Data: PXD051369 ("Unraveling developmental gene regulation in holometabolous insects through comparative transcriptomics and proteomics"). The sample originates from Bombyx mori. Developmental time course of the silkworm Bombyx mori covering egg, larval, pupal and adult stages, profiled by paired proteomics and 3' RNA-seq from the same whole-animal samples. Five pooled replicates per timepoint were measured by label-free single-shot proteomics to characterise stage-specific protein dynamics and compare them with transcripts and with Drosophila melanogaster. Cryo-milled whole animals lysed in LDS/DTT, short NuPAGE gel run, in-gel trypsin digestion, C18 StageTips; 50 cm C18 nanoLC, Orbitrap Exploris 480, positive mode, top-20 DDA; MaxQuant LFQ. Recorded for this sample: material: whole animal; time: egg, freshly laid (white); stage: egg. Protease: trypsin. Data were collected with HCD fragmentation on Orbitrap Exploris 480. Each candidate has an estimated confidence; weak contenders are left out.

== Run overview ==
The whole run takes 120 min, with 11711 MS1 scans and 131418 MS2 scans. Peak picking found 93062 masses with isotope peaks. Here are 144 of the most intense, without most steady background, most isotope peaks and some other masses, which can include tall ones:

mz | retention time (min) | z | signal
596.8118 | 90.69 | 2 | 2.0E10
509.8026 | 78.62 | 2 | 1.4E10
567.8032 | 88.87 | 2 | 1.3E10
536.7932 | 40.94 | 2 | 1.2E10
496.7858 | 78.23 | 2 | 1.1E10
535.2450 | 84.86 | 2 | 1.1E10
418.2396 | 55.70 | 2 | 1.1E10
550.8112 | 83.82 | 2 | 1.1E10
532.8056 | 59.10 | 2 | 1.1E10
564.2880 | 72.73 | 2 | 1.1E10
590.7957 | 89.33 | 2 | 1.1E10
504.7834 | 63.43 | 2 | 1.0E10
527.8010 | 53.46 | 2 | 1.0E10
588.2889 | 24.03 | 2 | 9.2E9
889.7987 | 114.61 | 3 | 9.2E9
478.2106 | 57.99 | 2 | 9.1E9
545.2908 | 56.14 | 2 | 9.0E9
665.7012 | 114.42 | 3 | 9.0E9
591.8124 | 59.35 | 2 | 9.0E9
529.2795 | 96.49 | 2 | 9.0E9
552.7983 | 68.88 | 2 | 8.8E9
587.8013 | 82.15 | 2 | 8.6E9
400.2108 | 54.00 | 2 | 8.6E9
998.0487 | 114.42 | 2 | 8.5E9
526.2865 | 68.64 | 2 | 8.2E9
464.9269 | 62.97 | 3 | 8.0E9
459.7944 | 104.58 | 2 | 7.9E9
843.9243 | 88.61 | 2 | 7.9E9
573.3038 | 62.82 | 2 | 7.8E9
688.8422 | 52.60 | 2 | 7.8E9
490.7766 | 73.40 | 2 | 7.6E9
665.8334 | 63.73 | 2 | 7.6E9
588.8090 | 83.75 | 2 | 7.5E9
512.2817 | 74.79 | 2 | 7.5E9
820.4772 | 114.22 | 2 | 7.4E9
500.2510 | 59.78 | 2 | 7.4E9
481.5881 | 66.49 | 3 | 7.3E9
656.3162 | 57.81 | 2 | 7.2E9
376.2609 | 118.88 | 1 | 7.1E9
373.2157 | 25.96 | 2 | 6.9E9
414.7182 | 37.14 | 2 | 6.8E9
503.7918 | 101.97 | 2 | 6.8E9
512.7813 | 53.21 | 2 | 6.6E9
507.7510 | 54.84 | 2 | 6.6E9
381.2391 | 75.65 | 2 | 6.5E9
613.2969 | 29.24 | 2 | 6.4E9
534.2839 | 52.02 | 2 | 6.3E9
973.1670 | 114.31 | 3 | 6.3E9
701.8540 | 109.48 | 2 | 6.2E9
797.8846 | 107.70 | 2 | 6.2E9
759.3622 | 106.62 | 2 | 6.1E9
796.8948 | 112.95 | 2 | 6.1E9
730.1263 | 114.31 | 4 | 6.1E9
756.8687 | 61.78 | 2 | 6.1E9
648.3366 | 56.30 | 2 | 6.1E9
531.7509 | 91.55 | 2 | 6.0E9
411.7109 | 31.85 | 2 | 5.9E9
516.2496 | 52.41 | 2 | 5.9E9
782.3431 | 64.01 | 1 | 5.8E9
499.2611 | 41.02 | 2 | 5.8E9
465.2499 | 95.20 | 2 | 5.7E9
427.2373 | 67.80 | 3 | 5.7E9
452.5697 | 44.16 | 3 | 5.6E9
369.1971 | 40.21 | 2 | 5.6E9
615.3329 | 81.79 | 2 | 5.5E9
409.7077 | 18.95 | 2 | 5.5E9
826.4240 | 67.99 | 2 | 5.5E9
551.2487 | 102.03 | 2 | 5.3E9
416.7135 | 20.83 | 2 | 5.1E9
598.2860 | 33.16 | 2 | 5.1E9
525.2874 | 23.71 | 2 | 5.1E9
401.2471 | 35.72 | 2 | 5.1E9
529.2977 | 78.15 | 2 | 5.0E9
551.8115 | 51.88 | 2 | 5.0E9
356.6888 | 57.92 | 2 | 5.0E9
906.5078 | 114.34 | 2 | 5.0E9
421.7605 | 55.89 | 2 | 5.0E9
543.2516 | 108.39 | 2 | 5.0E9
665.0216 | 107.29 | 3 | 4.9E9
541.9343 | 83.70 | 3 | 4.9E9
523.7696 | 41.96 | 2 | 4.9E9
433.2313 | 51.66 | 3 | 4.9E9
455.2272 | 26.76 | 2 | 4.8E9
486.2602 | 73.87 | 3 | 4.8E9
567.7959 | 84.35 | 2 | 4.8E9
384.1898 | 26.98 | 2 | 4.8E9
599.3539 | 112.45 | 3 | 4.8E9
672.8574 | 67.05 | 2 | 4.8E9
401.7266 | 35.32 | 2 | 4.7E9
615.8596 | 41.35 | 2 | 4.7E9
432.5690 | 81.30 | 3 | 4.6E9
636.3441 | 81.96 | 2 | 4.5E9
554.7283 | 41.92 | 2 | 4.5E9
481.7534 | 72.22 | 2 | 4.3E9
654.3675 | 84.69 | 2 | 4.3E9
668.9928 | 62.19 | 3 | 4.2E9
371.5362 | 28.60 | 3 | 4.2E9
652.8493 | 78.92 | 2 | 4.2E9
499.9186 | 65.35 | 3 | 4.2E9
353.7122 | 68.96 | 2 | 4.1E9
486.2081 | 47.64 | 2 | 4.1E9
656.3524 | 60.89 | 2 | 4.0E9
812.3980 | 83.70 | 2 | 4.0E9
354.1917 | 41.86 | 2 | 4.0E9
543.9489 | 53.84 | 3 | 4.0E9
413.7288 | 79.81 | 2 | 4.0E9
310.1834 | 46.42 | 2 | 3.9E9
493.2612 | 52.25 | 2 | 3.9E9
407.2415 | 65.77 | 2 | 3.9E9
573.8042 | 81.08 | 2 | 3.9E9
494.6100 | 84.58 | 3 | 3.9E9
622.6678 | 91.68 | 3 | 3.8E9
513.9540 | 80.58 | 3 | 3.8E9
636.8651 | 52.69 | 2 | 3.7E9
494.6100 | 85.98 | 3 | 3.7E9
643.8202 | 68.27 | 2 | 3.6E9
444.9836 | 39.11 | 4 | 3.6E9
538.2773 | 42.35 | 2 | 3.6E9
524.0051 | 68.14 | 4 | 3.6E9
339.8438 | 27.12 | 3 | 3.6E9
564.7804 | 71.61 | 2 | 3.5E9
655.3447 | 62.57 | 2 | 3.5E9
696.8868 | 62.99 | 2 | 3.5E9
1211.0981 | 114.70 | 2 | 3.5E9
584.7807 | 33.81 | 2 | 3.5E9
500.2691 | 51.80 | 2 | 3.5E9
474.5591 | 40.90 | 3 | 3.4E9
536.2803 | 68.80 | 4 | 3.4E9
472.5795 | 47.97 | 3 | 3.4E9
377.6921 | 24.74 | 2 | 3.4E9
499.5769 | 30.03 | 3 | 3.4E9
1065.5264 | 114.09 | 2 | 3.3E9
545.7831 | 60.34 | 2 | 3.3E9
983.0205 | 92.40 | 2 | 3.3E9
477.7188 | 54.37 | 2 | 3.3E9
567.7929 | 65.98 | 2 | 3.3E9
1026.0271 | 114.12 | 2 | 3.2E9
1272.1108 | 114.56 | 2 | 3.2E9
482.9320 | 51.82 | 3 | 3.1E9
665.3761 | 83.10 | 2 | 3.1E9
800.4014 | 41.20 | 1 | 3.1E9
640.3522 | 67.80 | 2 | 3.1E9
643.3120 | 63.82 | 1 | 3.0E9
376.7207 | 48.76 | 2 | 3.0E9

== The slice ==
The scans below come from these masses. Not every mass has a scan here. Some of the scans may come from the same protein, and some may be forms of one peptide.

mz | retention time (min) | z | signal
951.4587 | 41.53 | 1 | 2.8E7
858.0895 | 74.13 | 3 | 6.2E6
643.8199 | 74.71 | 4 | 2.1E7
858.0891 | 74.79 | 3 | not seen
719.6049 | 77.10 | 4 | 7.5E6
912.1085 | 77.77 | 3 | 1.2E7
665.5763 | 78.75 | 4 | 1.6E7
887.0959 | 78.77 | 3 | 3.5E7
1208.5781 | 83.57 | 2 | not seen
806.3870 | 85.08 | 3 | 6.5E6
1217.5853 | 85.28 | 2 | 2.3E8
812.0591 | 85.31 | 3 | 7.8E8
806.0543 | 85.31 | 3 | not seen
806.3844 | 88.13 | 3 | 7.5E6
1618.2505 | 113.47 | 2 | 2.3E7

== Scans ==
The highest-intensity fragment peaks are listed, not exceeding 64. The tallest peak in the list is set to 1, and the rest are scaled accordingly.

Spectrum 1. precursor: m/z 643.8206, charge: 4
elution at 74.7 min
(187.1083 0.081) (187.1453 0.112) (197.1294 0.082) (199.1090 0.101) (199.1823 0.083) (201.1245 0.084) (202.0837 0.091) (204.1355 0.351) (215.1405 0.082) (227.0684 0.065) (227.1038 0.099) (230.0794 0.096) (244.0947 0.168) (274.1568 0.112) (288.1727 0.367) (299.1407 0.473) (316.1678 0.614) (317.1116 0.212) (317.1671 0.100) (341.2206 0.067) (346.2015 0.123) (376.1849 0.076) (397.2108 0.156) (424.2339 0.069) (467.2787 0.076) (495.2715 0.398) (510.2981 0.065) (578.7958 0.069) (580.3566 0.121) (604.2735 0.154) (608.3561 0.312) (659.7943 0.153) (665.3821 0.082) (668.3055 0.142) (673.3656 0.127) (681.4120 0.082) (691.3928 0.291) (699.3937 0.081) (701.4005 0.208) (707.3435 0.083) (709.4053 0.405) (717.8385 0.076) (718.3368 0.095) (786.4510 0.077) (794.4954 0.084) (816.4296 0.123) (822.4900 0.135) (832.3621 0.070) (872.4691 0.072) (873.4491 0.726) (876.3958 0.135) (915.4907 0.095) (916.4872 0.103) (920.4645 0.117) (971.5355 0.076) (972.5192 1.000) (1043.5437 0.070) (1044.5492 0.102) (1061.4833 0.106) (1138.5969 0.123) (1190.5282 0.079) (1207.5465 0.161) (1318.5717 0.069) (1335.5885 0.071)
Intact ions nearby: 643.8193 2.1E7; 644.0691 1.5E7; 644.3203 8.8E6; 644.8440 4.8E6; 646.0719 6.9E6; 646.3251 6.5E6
Fragment ions: 204.1355 y2; 376.1849 y4; 707.3435 y7; 920.4645 y9; 1207.5465 y12; 604.2735 y12(2+); 1335.5885 y13; 668.3055 y13(2+); 717.8385 y14(2+); 424.2339 b4; 495.2715 b5; 608.3561 b6; 709.4053 b7; 822.4900 b8; 1138.5969 b11; 187.1083 y2-NH3; 1190.5282 y12-NH3; 1318.5717 y13-NH3; 659.7943 y13-NH3(2+); 691.3928 b7-H2O; 346.2015 b7-H2O(2+); 467.2787 a5; 681.4120 a7; 794.4954 a8; 230.0794 internal GDG; 317.1116 internal SND; 718.3368 y14(2+) isotope
Leading candidate: RD(-18.01)GLALTLSNDVQGDDGRPAYGDGK, 0.85 or something unlisted, 0.15
Protein: Low molecular mass lipoprotein 3 (LP3, Q00802)

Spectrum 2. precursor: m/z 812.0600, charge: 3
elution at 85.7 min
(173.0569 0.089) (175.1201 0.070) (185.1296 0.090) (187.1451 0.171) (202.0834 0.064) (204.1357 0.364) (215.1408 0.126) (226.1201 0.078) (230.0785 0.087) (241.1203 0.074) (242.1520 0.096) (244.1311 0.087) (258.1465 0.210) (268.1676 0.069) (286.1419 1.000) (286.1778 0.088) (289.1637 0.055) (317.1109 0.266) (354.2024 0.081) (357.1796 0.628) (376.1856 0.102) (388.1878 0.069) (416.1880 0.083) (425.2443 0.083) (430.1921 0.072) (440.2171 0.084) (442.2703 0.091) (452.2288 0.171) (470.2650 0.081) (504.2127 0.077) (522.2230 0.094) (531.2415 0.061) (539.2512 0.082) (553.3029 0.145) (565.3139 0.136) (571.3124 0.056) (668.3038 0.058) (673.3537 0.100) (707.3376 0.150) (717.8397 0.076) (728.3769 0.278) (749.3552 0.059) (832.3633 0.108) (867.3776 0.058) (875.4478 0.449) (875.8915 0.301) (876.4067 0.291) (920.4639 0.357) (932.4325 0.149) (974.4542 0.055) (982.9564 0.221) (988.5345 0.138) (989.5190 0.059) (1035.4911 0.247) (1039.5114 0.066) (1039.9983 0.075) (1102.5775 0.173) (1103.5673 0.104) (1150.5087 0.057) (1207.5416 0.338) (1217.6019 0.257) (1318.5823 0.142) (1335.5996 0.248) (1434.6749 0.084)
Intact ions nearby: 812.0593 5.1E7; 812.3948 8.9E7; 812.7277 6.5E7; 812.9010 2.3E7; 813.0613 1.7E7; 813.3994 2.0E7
Against scan 1, this peptide measures about 138.10 Da lighter. The peaks in common include that scan's y2, y4, y7, y9, y12, y13, y13(2+) and y14(2+). Shifted by that mass: scan 1's b4 to 286.1419 (b3 here), b5 to 357.1796 (b4 here), b6 to 470.2650 (b5 here), b7 to 571.3124 (b6 here).
Fragment ions: 204.1357 y2; 376.1856 y4; 539.2512 y5; 707.3376 y7; 920.4639 y9; 1035.4911 y10; 1207.5416 y12; 1335.5996 y13; 668.3038 y13(2+); 1434.6749 y14; 717.8397 y14(2+); 875.8915 y17(2+); 932.4325 y18(2+); 982.9564 y19(2+); 173.0569 b2; 286.1419 b3; 357.1796 b4; 470.2650 b5; 571.3124 b6; 522.2230 y5-NH3; 1318.5823 y13-NH3; 867.3776 y17-NH3(2+); 553.3029 b6-H2O; 258.1465 a3; 442.2703 a5; 185.1296 internal LA; 187.1451 internal LT-CO; 202.0834 internal SN; 215.1408 internal LT; 230.0785 internal ND; 242.1520 internal GLA; 268.1676 internal ALT-H2O; 286.1778 internal ALT; 317.1109 internal SND; 504.2127 internal PAYGD
Leading candidate: DGLALTLSNDVQGDDGRPAYGDGK, 0.99
Protein: Low molecular mass lipoprotein 3 (LP3, Q00802)
Likely also present: YDKDNLFYIYNR [z=2] - 175.1201 y1; 289.1637 y2; 452.2288 y3; 565.3139 y4; 728.3769 y5; 749.3552 b6; 875.4478 y6; 988.5345 y7; 1102.5775 y8; 1217.6019 y9

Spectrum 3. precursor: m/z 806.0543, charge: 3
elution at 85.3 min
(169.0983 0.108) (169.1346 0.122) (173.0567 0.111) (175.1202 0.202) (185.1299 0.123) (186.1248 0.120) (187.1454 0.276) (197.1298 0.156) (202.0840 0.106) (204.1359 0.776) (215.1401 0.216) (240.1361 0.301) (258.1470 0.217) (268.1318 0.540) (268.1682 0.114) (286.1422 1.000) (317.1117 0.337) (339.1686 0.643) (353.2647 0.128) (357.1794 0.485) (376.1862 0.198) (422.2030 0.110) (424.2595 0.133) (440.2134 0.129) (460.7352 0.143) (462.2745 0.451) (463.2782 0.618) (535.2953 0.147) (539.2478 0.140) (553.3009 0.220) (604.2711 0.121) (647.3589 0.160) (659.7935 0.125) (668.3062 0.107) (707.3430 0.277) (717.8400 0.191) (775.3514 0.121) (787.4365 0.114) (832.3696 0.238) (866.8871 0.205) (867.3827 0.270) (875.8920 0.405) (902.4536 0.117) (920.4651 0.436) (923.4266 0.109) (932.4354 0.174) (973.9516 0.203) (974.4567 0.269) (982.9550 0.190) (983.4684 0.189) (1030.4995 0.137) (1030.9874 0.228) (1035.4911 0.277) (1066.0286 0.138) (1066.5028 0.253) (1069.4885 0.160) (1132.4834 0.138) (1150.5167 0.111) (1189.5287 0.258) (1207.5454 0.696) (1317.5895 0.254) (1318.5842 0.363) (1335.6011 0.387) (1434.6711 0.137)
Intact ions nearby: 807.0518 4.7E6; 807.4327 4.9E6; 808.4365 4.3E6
Compared with scan 2, this peptide measures about 18.02 Da lighter. Shared peaks include scan 2's y10, y12, y13, y13(2+), y14, y14(2+), y17(2+) and y18(2+). Moved by the same mass, divided by the ion's charge: that scan's b6 to 553.3009, y19(2+) to 973.9516.
Fragment ions: 204.1359 y2; 376.1862 y4; 539.2478 y5; 707.3430 y7; 920.4651 y9; 460.7352 y9(2+); 1035.4911 y10; 1150.5167 y11; 1207.5454 y12; 604.2711 y12(2+); 1335.6011 y13; 668.3062 y13(2+); 1434.6711 y14; 717.8400 y14(2+); 775.3514 y15(2+); 832.3696 y16(2+); 875.8920 y17(2+); 932.4354 y18(2+); 973.9516 y19(2+); 1030.4995 y20(2+); 173.0567 b2; 286.1422 b3; 357.1794 b4; 553.3009 b6; 186.1248 y2-H2O; 902.4536 y9-H2O; 1189.5287 y12-H2O; 1317.5895 y13-H2O; 1318.5842 y13-NH3; 659.7935 y13-NH3(2+); 866.8871 y17-H2O(2+); 867.3827 y17-NH3(2+); 923.4266 y18-H2O(2+); 268.1318 b3-H2O; 339.1686 b4-H2O; 535.2953 b6-H2O; 258.1470 a3; 169.0983 internal PA; 169.1346 internal LT(-18.01)-CO; 185.1299 internal LA; 197.1298 internal LT(-18.01); 202.0840 internal SN; 268.1682 internal ALT(-18.01); 317.1117 internal SND; 974.4567 y19(2+) isotope
Leading candidate: DGLALT(-18.01)LSNDVQGDDGRPAYGDGK, 0.80 or DGLALTLS(-18.01)NDVQGDDGRPAYGDGK, 0.05
Protein: Low molecular mass lipoprotein 3 (LP3, Q00802)

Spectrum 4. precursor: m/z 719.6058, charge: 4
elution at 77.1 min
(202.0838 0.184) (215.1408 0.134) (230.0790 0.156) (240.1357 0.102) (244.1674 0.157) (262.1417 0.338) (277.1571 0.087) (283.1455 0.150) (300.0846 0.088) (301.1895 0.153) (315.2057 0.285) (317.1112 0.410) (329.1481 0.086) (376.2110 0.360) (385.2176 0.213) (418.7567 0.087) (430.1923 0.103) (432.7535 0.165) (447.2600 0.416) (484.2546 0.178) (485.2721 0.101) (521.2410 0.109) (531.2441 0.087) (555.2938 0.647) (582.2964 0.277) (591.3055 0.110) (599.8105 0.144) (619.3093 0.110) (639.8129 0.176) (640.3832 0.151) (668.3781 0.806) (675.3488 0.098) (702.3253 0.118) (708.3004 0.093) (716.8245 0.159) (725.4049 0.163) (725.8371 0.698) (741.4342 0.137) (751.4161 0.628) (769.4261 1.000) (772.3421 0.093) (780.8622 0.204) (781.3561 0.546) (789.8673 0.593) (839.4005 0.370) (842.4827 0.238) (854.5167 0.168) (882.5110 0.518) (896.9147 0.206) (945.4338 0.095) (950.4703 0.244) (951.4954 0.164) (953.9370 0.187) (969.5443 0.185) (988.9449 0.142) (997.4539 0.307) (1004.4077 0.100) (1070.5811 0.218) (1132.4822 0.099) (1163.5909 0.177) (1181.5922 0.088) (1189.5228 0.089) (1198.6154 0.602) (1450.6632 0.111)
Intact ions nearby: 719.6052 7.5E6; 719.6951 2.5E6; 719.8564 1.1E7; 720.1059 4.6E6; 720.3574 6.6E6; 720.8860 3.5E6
Fragment ions: 262.1417 y2; 447.2600 y4; 619.3093 y6; 950.4703 y9; 1163.5909 y11; 582.2964 y11(2+); 639.8129 y12(2+); 1450.6632 y14; 725.8371 y14(2+); 789.8673 y15(2+); 839.4005 y16(2+); 896.9147 y17(2+); 953.9370 y18(2+); 997.4539 y19(2+); 484.2546 b4; 555.2938 b5; 668.3781 b6; 769.4261 b7; 385.2176 b7(2+); 882.5110 b8; 969.5443 b9; 485.2721 b9(2+); 1198.6154 b11; 599.8105 b11(2+); 716.8245 y14-H2O(2+); 780.8622 y15-H2O(2+); 781.3561 y15-NH3(2+); 988.9449 y19-NH3(2+); 751.4161 b7-H2O; 376.2110 b7-H2O(2+); 432.7535 b8-H2O(2+); 1181.5922 b11-NH3; 640.3832 a6; 741.4342 a7; 854.5167 a8; 202.0838 internal SN; 215.1408 internal LT; 230.0790 internal ND; 317.1112 internal SND; 329.1481 internal NDV
Leading candidate: (+42.01)-RDGLALTLSNDVQGDDGRPAYGDGKDK, 0.50 or something unlisted, 0.50
Protein: Low molecular mass lipoprotein 3 (LP3, Q00802), if the peptide is right

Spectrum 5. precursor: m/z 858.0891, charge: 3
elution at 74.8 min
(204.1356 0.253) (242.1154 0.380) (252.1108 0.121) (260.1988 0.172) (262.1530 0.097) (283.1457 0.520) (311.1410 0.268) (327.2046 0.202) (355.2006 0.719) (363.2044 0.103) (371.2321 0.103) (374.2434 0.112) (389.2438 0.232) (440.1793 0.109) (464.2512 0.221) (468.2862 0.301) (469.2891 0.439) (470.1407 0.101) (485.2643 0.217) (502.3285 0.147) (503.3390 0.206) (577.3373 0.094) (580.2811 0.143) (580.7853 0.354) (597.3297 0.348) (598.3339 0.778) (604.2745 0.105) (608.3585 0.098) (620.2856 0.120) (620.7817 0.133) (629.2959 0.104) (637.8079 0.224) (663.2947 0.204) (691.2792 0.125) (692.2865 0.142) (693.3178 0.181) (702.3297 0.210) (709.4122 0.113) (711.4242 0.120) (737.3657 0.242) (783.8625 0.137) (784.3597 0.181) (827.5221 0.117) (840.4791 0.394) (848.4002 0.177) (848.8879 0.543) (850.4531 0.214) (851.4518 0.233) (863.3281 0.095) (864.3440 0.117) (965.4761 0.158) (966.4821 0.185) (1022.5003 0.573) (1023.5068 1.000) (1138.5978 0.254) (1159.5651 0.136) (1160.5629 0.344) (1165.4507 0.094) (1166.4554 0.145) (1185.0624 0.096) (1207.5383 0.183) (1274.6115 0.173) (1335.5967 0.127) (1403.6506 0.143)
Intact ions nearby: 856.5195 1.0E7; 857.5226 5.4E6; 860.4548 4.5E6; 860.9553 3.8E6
Fragment ions: 204.1356 y2; 1207.5383 y12; 604.2745 y12(2+); 1335.5967 y13; 311.1410 b3; 608.3585 b6; 709.4122 b7; 355.2006 b7(2+); 1138.5978 b11; 1185.0624 b23(2+); 283.1457 a3
Leading candidate: RD(-18.01)GLALTLSNDVQGDDGRPAYGDGK, 0.30 or something unlisted, 0.70
Protein: Low molecular mass lipoprotein 3 (LP3, Q00802), if the peptide is right

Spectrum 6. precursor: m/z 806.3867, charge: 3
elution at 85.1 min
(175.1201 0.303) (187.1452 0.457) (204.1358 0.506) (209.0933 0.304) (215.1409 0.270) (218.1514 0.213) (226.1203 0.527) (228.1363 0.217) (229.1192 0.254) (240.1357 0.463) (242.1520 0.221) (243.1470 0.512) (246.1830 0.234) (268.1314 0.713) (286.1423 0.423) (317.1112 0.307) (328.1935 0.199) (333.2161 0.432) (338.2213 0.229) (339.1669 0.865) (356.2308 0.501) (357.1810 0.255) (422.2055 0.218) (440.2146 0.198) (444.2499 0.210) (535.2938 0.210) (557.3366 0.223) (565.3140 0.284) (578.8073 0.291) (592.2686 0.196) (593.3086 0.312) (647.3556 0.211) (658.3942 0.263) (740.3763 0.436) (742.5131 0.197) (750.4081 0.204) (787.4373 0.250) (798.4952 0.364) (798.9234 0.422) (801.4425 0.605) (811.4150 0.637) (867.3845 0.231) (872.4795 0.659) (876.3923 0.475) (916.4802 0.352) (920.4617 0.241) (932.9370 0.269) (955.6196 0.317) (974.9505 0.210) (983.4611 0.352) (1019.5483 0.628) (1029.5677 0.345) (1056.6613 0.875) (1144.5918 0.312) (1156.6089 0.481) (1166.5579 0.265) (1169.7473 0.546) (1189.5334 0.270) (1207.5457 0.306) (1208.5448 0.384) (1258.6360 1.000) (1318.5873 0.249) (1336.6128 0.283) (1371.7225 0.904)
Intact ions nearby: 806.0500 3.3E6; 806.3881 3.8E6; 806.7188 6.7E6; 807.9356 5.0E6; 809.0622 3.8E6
Fragment ions: 204.1358 y2; 920.4617 y9; 1207.5457 y12; 867.3845 y17(2+); 286.1423 b3; 357.1810 b4; 983.4611 b10; 592.2686 y6-H2O; 1189.5334 y12-H2O; 1318.5873 y13-NH3; 268.1314 b3-H2O; 339.1669 b4-H2O; 1208.5448 y12 isotope
Leading candidate: DGLALTLSN(-17.03)DVQGDDGRPAYGDGK, 0.20 or DGLALTLSNDVQ(-17.03)GDDGRPAYGDGK, 0.15 or something unlisted, 0.65
Protein: Low molecular mass lipoprotein 3 (LP3, Q00802), if the peptide is right

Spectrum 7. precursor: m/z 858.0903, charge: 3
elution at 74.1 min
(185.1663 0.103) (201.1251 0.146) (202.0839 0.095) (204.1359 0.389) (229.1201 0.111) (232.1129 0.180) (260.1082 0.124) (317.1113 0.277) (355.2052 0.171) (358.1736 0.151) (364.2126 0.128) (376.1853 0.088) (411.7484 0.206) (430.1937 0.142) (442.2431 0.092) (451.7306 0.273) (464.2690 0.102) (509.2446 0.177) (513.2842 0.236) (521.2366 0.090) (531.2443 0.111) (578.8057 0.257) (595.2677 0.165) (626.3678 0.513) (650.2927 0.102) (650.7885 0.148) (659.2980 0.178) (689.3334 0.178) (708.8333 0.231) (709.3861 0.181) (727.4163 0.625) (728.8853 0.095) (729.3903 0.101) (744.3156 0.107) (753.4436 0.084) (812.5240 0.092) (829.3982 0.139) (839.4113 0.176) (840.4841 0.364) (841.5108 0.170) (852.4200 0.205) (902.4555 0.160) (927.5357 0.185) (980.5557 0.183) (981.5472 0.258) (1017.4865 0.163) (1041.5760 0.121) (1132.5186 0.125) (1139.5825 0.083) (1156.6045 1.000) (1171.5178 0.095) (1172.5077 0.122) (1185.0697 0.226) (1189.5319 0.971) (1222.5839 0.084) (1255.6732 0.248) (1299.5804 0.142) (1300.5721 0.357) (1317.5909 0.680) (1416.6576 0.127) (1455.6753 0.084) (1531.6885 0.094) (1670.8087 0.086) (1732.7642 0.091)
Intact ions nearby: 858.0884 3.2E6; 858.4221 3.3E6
Fragment ions: 204.1359 y2; 358.1736 y4; 521.2366 y5; 689.3334 y7; 902.4555 y9; 451.7306 y9(2+); 1017.4865 y10; 509.2446 y10(2+); 1132.5186 y11; 1189.5319 y12; 595.2677 y12(2+); 1317.5909 y13; 659.2980 y13(2+); 1416.6576 y14; 708.8333 y14(2+); 1531.6885 y15; 1732.7642 y17; 442.2431 b4; 513.2842 b5; 626.3678 b6; 727.4163 b7; 364.2126 b7(2+); 927.5357 b9; 464.2690 b9(2+); 1041.5760 b10; 1156.6045 b11; 578.8057 b11(2+); 1255.6732 b12; 1670.8087 b16; 1185.0697 b23(2+); 1171.5178 y12-H2O; 1172.5077 y12-NH3; 1299.5804 y13-H2O; 1300.5721 y13-NH3; 650.2927 y13-H2O(2+); 650.7885 y13-NH3(2+); 355.2052 b7-H2O(2+); 411.7484 b8-H2O(2+); 1139.5825 b11-NH3; 852.4200 p-NH3(3+); 201.1251 internal LS; 202.0839 internal SN; 317.1113 internal SND; 430.1937 internal LSND
Leading candidate: RDGLALTLSNDVQGDDGRPAYGD(-18.01)GK, 0.80 or something unlisted, 0.20
Protein: Low molecular mass lipoprotein 3 (LP3, Q00802), if the peptide is right

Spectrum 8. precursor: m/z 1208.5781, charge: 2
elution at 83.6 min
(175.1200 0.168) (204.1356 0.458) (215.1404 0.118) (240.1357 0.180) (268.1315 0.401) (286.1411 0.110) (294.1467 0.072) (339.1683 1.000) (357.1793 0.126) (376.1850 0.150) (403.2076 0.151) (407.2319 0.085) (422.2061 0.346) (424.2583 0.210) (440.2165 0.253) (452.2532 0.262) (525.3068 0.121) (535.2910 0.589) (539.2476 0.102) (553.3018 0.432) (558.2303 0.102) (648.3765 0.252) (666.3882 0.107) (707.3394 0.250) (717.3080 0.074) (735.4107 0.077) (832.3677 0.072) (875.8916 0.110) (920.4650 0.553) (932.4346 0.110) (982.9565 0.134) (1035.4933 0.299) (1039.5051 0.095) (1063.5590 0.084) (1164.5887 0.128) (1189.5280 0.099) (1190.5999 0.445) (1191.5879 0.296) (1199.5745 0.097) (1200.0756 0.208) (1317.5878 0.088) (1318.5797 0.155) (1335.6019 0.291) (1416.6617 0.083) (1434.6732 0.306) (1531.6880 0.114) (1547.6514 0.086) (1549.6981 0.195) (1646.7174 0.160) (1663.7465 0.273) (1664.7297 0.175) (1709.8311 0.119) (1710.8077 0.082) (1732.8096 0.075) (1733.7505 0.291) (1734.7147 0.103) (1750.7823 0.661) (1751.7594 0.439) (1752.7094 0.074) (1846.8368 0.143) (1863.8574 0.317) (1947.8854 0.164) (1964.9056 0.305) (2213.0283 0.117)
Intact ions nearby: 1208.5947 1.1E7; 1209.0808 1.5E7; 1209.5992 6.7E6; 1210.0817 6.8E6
Relative to scan 2, the neutral mass is about 18.02 Da lighter. Shared peaks include scan 2's y7, y9, y10, y13, y14, y17(2+), y18(2+) and y19(2+). Moved by the same mass: scan 2's b3 to 268.1315, b4 to 339.1683, b5 to 452.2532, b6 to 553.3018.
Fragment ions: 204.1356 y2; 376.1850 y4; 539.2476 y5; 707.3394 y7; 920.4650 y9; 1035.4933 y10; 1335.6019 y13; 1434.6732 y14; 1549.6981 y15; 1663.7465 y16; 832.3677 y16(2+); 1750.7823 y17; 875.8916 y17(2+); 1863.8574 y18; 932.4346 y18(2+); 1964.9056 y19; 982.9565 y19(2+); 1039.5051 y20(2+); 268.1315 b3; 339.1683 b4; 452.2532 b5; 553.3018 b6; 666.3882 b7; 1709.8311 b17; 2213.0283 b22; 1189.5280 y12-H2O; 1317.5878 y13-H2O; 1318.5797 y13-NH3; 1416.6617 y14-H2O; 1531.6880 y15-H2O; 1646.7174 y16-NH3; 1733.7505 y17-NH3; 1846.8368 y18-NH3; 1947.8854 y19-NH3; 535.2910 b6-H2O; 648.3765 b7-H2O; 735.4107 b8-H2O; 1063.5590 b11-H2O; 240.1357 a3; 424.2583 a5; 525.3068 a6; 1199.5745 p-H2O(2+); 1200.0756 p-NH3(2+); 215.1404 internal LT
Leading candidate: D(-18.01)GLALTLSNDVQGDDGRPAYGDGK, 0.85 or something unlisted, 0.15
Protein: Low molecular mass lipoprotein 3 (LP3, Q00802)

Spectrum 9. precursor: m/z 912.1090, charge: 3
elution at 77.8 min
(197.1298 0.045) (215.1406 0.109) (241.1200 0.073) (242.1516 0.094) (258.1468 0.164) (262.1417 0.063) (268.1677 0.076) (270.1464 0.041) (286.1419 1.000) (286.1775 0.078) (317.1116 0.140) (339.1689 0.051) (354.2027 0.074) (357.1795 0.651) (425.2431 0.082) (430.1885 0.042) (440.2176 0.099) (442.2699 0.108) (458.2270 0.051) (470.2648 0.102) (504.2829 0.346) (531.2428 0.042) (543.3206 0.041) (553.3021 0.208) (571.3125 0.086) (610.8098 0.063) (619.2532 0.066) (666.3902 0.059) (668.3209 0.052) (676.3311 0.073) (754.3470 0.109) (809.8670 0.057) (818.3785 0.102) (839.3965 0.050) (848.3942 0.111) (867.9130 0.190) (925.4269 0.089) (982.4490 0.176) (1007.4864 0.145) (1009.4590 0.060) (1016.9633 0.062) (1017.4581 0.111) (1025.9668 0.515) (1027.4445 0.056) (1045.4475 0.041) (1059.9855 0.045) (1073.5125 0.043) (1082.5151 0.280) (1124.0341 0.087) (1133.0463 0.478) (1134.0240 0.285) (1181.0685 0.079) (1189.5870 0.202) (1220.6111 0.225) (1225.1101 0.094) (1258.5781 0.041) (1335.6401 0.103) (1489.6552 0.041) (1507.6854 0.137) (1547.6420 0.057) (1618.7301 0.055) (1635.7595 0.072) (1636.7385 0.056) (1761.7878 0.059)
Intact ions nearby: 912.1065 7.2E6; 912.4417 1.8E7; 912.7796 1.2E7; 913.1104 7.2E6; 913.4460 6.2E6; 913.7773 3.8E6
Relative to scan 2, this peptide measures about 300.15 Da heavier. The peaks in common include scan 2's b3, b4, b5 and b6. Moved by the same mass: scan 2's y2 to 504.2829 (y4 here), y4 to 676.3311 (y6 here), y5 to 839.3965 (y7 here), y7 to 1007.4864 (y9 here), y9 to 1220.6111 (y11 here).
Fragment ions: 262.1417 y2; 504.2829 y4; 676.3311 y6; 839.3965 y7; 1007.4864 y9; 1220.6111 y11; 610.8098 y11(2+); 1335.6401 y12; 668.3209 y12(2+); 1507.6854 y14; 754.3470 y14(2+); 1635.7595 y15; 818.3785 y15(2+); 867.9130 y16(2+); 925.4269 y17(2+); 982.4490 y18(2+); 1025.9668 y19(2+); 1082.5151 y20(2+); 286.1419 b3; 357.1795 b4; 470.2648 b5; 571.3125 b6; 1618.7301 y15-NH3; 809.8670 y15-NH3(2+); 1016.9633 y19-H2O(2+); 1017.4581 y19-NH3(2+); 1073.5125 y20-H2O(2+); 1124.0341 y21-H2O(2+); 1181.0685 y22-NH3(2+); 339.1689 b4-H2O; 553.3021 b6-H2O; 666.3902 b7-H2O; 258.1468 a3; 442.2699 a5; 543.3206 a6; 197.1298 internal LT-H2O; 215.1406 internal LT; 242.1516 internal GLA; 268.1677 internal ALT-H2O; 286.1775 internal ALT; 317.1116 internal SND
Leading candidate: DGLALTLSNDVQGDDGRPAYGDGK(+57.02)DK, 0.70 or something unlisted, 0.30
Protein: Low molecular mass lipoprotein 3 (LP3, Q00802), if the peptide is right

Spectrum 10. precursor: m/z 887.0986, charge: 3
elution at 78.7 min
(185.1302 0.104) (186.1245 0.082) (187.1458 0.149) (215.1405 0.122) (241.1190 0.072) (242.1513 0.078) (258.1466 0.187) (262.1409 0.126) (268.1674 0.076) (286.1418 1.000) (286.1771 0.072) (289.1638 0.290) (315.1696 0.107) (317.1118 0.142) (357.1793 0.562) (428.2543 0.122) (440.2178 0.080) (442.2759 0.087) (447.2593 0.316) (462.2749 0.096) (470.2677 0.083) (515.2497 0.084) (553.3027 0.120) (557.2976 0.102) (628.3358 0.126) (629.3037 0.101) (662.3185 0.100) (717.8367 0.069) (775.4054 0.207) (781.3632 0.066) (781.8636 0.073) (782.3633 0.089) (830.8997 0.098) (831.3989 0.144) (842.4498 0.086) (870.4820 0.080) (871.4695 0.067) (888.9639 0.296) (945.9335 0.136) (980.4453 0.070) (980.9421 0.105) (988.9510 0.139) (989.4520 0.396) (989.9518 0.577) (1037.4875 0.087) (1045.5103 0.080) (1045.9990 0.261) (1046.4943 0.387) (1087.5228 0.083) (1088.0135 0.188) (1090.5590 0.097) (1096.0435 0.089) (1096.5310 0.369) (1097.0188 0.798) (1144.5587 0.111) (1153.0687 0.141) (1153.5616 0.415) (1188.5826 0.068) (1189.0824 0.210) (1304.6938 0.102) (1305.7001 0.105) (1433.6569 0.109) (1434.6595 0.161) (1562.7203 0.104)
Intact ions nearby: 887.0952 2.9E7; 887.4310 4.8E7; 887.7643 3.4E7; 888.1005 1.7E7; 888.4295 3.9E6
Fragment ions: 262.1409 y2; 447.2593 y4; 286.1418 b3; 357.1793 b4; 470.2677 b5; 553.3027 b6-H2O; 258.1466 a3; 242.1513 internal GLA; 268.1674 internal ALT-H2O; 286.1771 internal ALT; 315.1696 internal LSN
Leading candidate: DGLALTLSND(-18.01)VQGDDGRPAYGDGKDK, 0.10 or DGLALTLSNDVQGDD(-18.01)GRPAYGDGKDK, 0.05 or DGLALTLSNDVQGD(-18.01)DGRPAYGDGKDK, 0.05 or DGLALTLS(-18.01)NDVQGDDGRPAYGDGKDK, 0.05 or something unlisted, 0.75
Protein: Low molecular mass lipoprotein 3 (LP3, Q00802), if the peptide is right

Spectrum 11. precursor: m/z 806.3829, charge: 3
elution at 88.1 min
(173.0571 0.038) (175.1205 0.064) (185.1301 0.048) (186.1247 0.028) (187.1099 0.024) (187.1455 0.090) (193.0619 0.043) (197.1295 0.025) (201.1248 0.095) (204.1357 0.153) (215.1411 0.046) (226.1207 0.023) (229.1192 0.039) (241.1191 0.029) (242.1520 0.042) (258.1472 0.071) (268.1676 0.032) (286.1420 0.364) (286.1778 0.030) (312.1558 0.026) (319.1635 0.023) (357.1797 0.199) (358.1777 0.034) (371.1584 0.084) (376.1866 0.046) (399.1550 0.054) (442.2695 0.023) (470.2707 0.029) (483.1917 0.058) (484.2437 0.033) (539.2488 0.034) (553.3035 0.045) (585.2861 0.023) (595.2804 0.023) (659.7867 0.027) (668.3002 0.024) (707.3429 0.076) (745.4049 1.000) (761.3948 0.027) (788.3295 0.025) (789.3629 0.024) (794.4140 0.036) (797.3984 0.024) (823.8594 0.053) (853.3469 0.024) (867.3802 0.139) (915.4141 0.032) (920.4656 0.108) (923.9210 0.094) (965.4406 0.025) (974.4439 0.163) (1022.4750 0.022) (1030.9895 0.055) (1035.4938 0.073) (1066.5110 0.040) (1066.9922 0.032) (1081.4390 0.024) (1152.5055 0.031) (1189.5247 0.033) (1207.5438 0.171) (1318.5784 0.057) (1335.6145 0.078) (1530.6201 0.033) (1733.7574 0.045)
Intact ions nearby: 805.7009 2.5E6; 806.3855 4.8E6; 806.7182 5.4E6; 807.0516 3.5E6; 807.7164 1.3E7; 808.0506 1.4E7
Relative to scan 2, this peptide measures about 17.03 Da lighter. Recurring here: that scan's y4, y5, y7, y9, y10, y12, y13 and y13(2+). Moved by the same mass, divided by the ion's charge: that scan's y17(2+) to 867.3802, y18(2+) to 923.9210, y19(2+) to 974.4439.
Fragment ions: 204.1357 y2; 319.1635 y3; 376.1866 y4; 539.2488 y5; 707.3429 y7; 920.4656 y9; 1035.4938 y10; 1207.5438 y12; 1335.6145 y13; 668.3002 y13(2+); 823.8594 y16(2+); 1733.7574 y17; 867.3802 y17(2+); 923.9210 y18(2+); 974.4439 y19(2+); 1030.9895 y20(2+); 1066.5110 y21(2+); 173.0571 b2; 286.1420 b3; 357.1797 b4; 186.1247 y2-H2O; 187.1099 y2-NH3; 358.1777 y4-H2O; 1189.5247 y12-H2O; 1318.5784 y13-NH3; 659.7867 y13-NH3(2+); 915.4141 y18-NH3(2+); 965.4406 y19-H2O(2+); 1022.4750 y20-NH3(2+); 553.3035 b6-H2O; 258.1472 a3; 185.1301 internal LA; 187.1455 internal LT-CO; 197.1295 internal LT-H2O; 201.1248 internal LS; 215.1411 internal LT; 242.1520 internal GLA; 268.1676 internal ALT-H2O; 286.1778 internal ALT; 399.1550 internal SN(-17.03)DV
Leading candidate: DGLALTLSN(-17.03)DVQGDDGRPAYGDGK, 0.65 or DGLALTLSNDVQ(-17.03)GDDGRPAYGDGK, 0.05 or something unlisted, 0.30
Protein: Low molecular mass lipoprotein 3 (LP3, Q00802), if the peptide is right

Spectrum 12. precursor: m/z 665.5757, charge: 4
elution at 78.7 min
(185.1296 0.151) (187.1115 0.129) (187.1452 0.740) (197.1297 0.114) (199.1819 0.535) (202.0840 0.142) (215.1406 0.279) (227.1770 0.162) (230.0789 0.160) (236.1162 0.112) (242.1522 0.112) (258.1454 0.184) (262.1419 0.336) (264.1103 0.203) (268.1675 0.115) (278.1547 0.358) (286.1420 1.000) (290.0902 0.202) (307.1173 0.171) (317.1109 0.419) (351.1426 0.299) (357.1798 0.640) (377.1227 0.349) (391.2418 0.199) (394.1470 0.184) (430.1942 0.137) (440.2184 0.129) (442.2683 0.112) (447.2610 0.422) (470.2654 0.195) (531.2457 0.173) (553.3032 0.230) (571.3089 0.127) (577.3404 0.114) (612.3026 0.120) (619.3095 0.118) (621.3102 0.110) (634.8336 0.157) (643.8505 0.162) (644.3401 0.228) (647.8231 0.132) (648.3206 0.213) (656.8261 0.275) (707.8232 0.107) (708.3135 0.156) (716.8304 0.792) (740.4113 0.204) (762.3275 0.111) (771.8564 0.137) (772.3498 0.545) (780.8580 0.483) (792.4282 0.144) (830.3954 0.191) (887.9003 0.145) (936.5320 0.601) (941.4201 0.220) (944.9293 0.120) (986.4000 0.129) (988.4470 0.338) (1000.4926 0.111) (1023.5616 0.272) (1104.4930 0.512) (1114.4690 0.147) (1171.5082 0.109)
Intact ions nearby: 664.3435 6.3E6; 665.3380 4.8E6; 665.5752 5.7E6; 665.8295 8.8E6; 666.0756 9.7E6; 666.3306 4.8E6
Fragment ions: 262.1419 y2; 447.2610 y4; 619.3095 y6; 716.8304 y14(2+); 780.8580 y15(2+); 830.3954 y16(2+); 887.9003 y17(2+); 944.9293 y18(2+); 988.4470 y19(2+); 286.1420 b3; 357.1798 b4; 470.2654 b5; 571.3089 b6; 1000.4926 b10; 187.1115 y3-NH3(2+); 707.8232 y14-H2O(2+); 708.3135 y14-NH3(2+); 771.8564 y15-H2O(2+); 772.3498 y15-NH3(2+); 553.3032 b6-H2O; 258.1454 a3; 442.2683 a5; 230.0789 internal GDG; 242.1522 internal GLA; 317.1109 internal SND; 430.1942 internal LSND
Leading candidate: DGLALTLSNDVQGDD(-18.01)GRPAYGDGKDK, 0.40 or DGLALTLSNDVQGD(-18.01)DGRPAYGDGKDK, 0.40 or something unlisted, 0.20
Protein: Low molecular mass lipoprotein 3 (LP3, Q00802), if the peptide is right

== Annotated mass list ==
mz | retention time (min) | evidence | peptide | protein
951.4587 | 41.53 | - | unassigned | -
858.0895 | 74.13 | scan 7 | RDGLALTLSNDVQGDDGRPAYGD(-18.01)GK (uncertain) | LP3, if the peptide is right
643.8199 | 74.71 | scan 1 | RD(-18.01)GLALTLSNDVQGDDGRPAYGDGK | LP3
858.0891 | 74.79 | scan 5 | RD(-18.01)GLALTLSNDVQGDDGRPAYGDGK (only a guess) | LP3, if the peptide is right
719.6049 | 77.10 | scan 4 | (+42.01)-RDGLALTLSNDVQGDDGRPAYGDGKDK (only a guess) | LP3, if the peptide is right
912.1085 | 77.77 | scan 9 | DGLALTLSNDVQGDDGRPAYGDGK(+57.02)DK (uncertain) | LP3, if the peptide is right
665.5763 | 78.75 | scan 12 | DGLALTLSNDVQGDD(-18.01)GRPAYGDGKDK (only a guess) | LP3, if the peptide is right
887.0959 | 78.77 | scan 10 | DGLALTLSND(-18.01)VQGDDGRPAYGDGKDK (only a guess) | LP3, if the peptide is right
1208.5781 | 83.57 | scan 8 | D(-18.01)GLALTLSNDVQGDDGRPAYGDGK | LP3
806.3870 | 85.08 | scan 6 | DGLALTLSN(-17.03)DVQGDDGRPAYGDGK (only a guess) | LP3, if the peptide is right
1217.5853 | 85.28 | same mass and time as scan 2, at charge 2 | DGLALTLSNDVQGDDGRPAYGDGK | LP3
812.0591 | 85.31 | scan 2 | DGLALTLSNDVQGDDGRPAYGDGK | LP3
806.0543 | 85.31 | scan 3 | DGLALT(-18.01)LSNDVQGDDGRPAYGDGK (site uncertain) | LP3
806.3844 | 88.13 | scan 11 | DGLALTLSN(-17.03)DVQGDDGRPAYGDGK (uncertain) | LP3, if the peptide is right
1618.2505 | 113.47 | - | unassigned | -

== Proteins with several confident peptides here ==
- Scans 1, 2, 3 and 8: 2 peptides of Low molecular mass lipoprotein 3 (LP3, Q00802). These scans cover residues 113-137 of its 256 residues. Scans 4, 5, 6, 7, 9, 10, 11 and 12 may belong here too.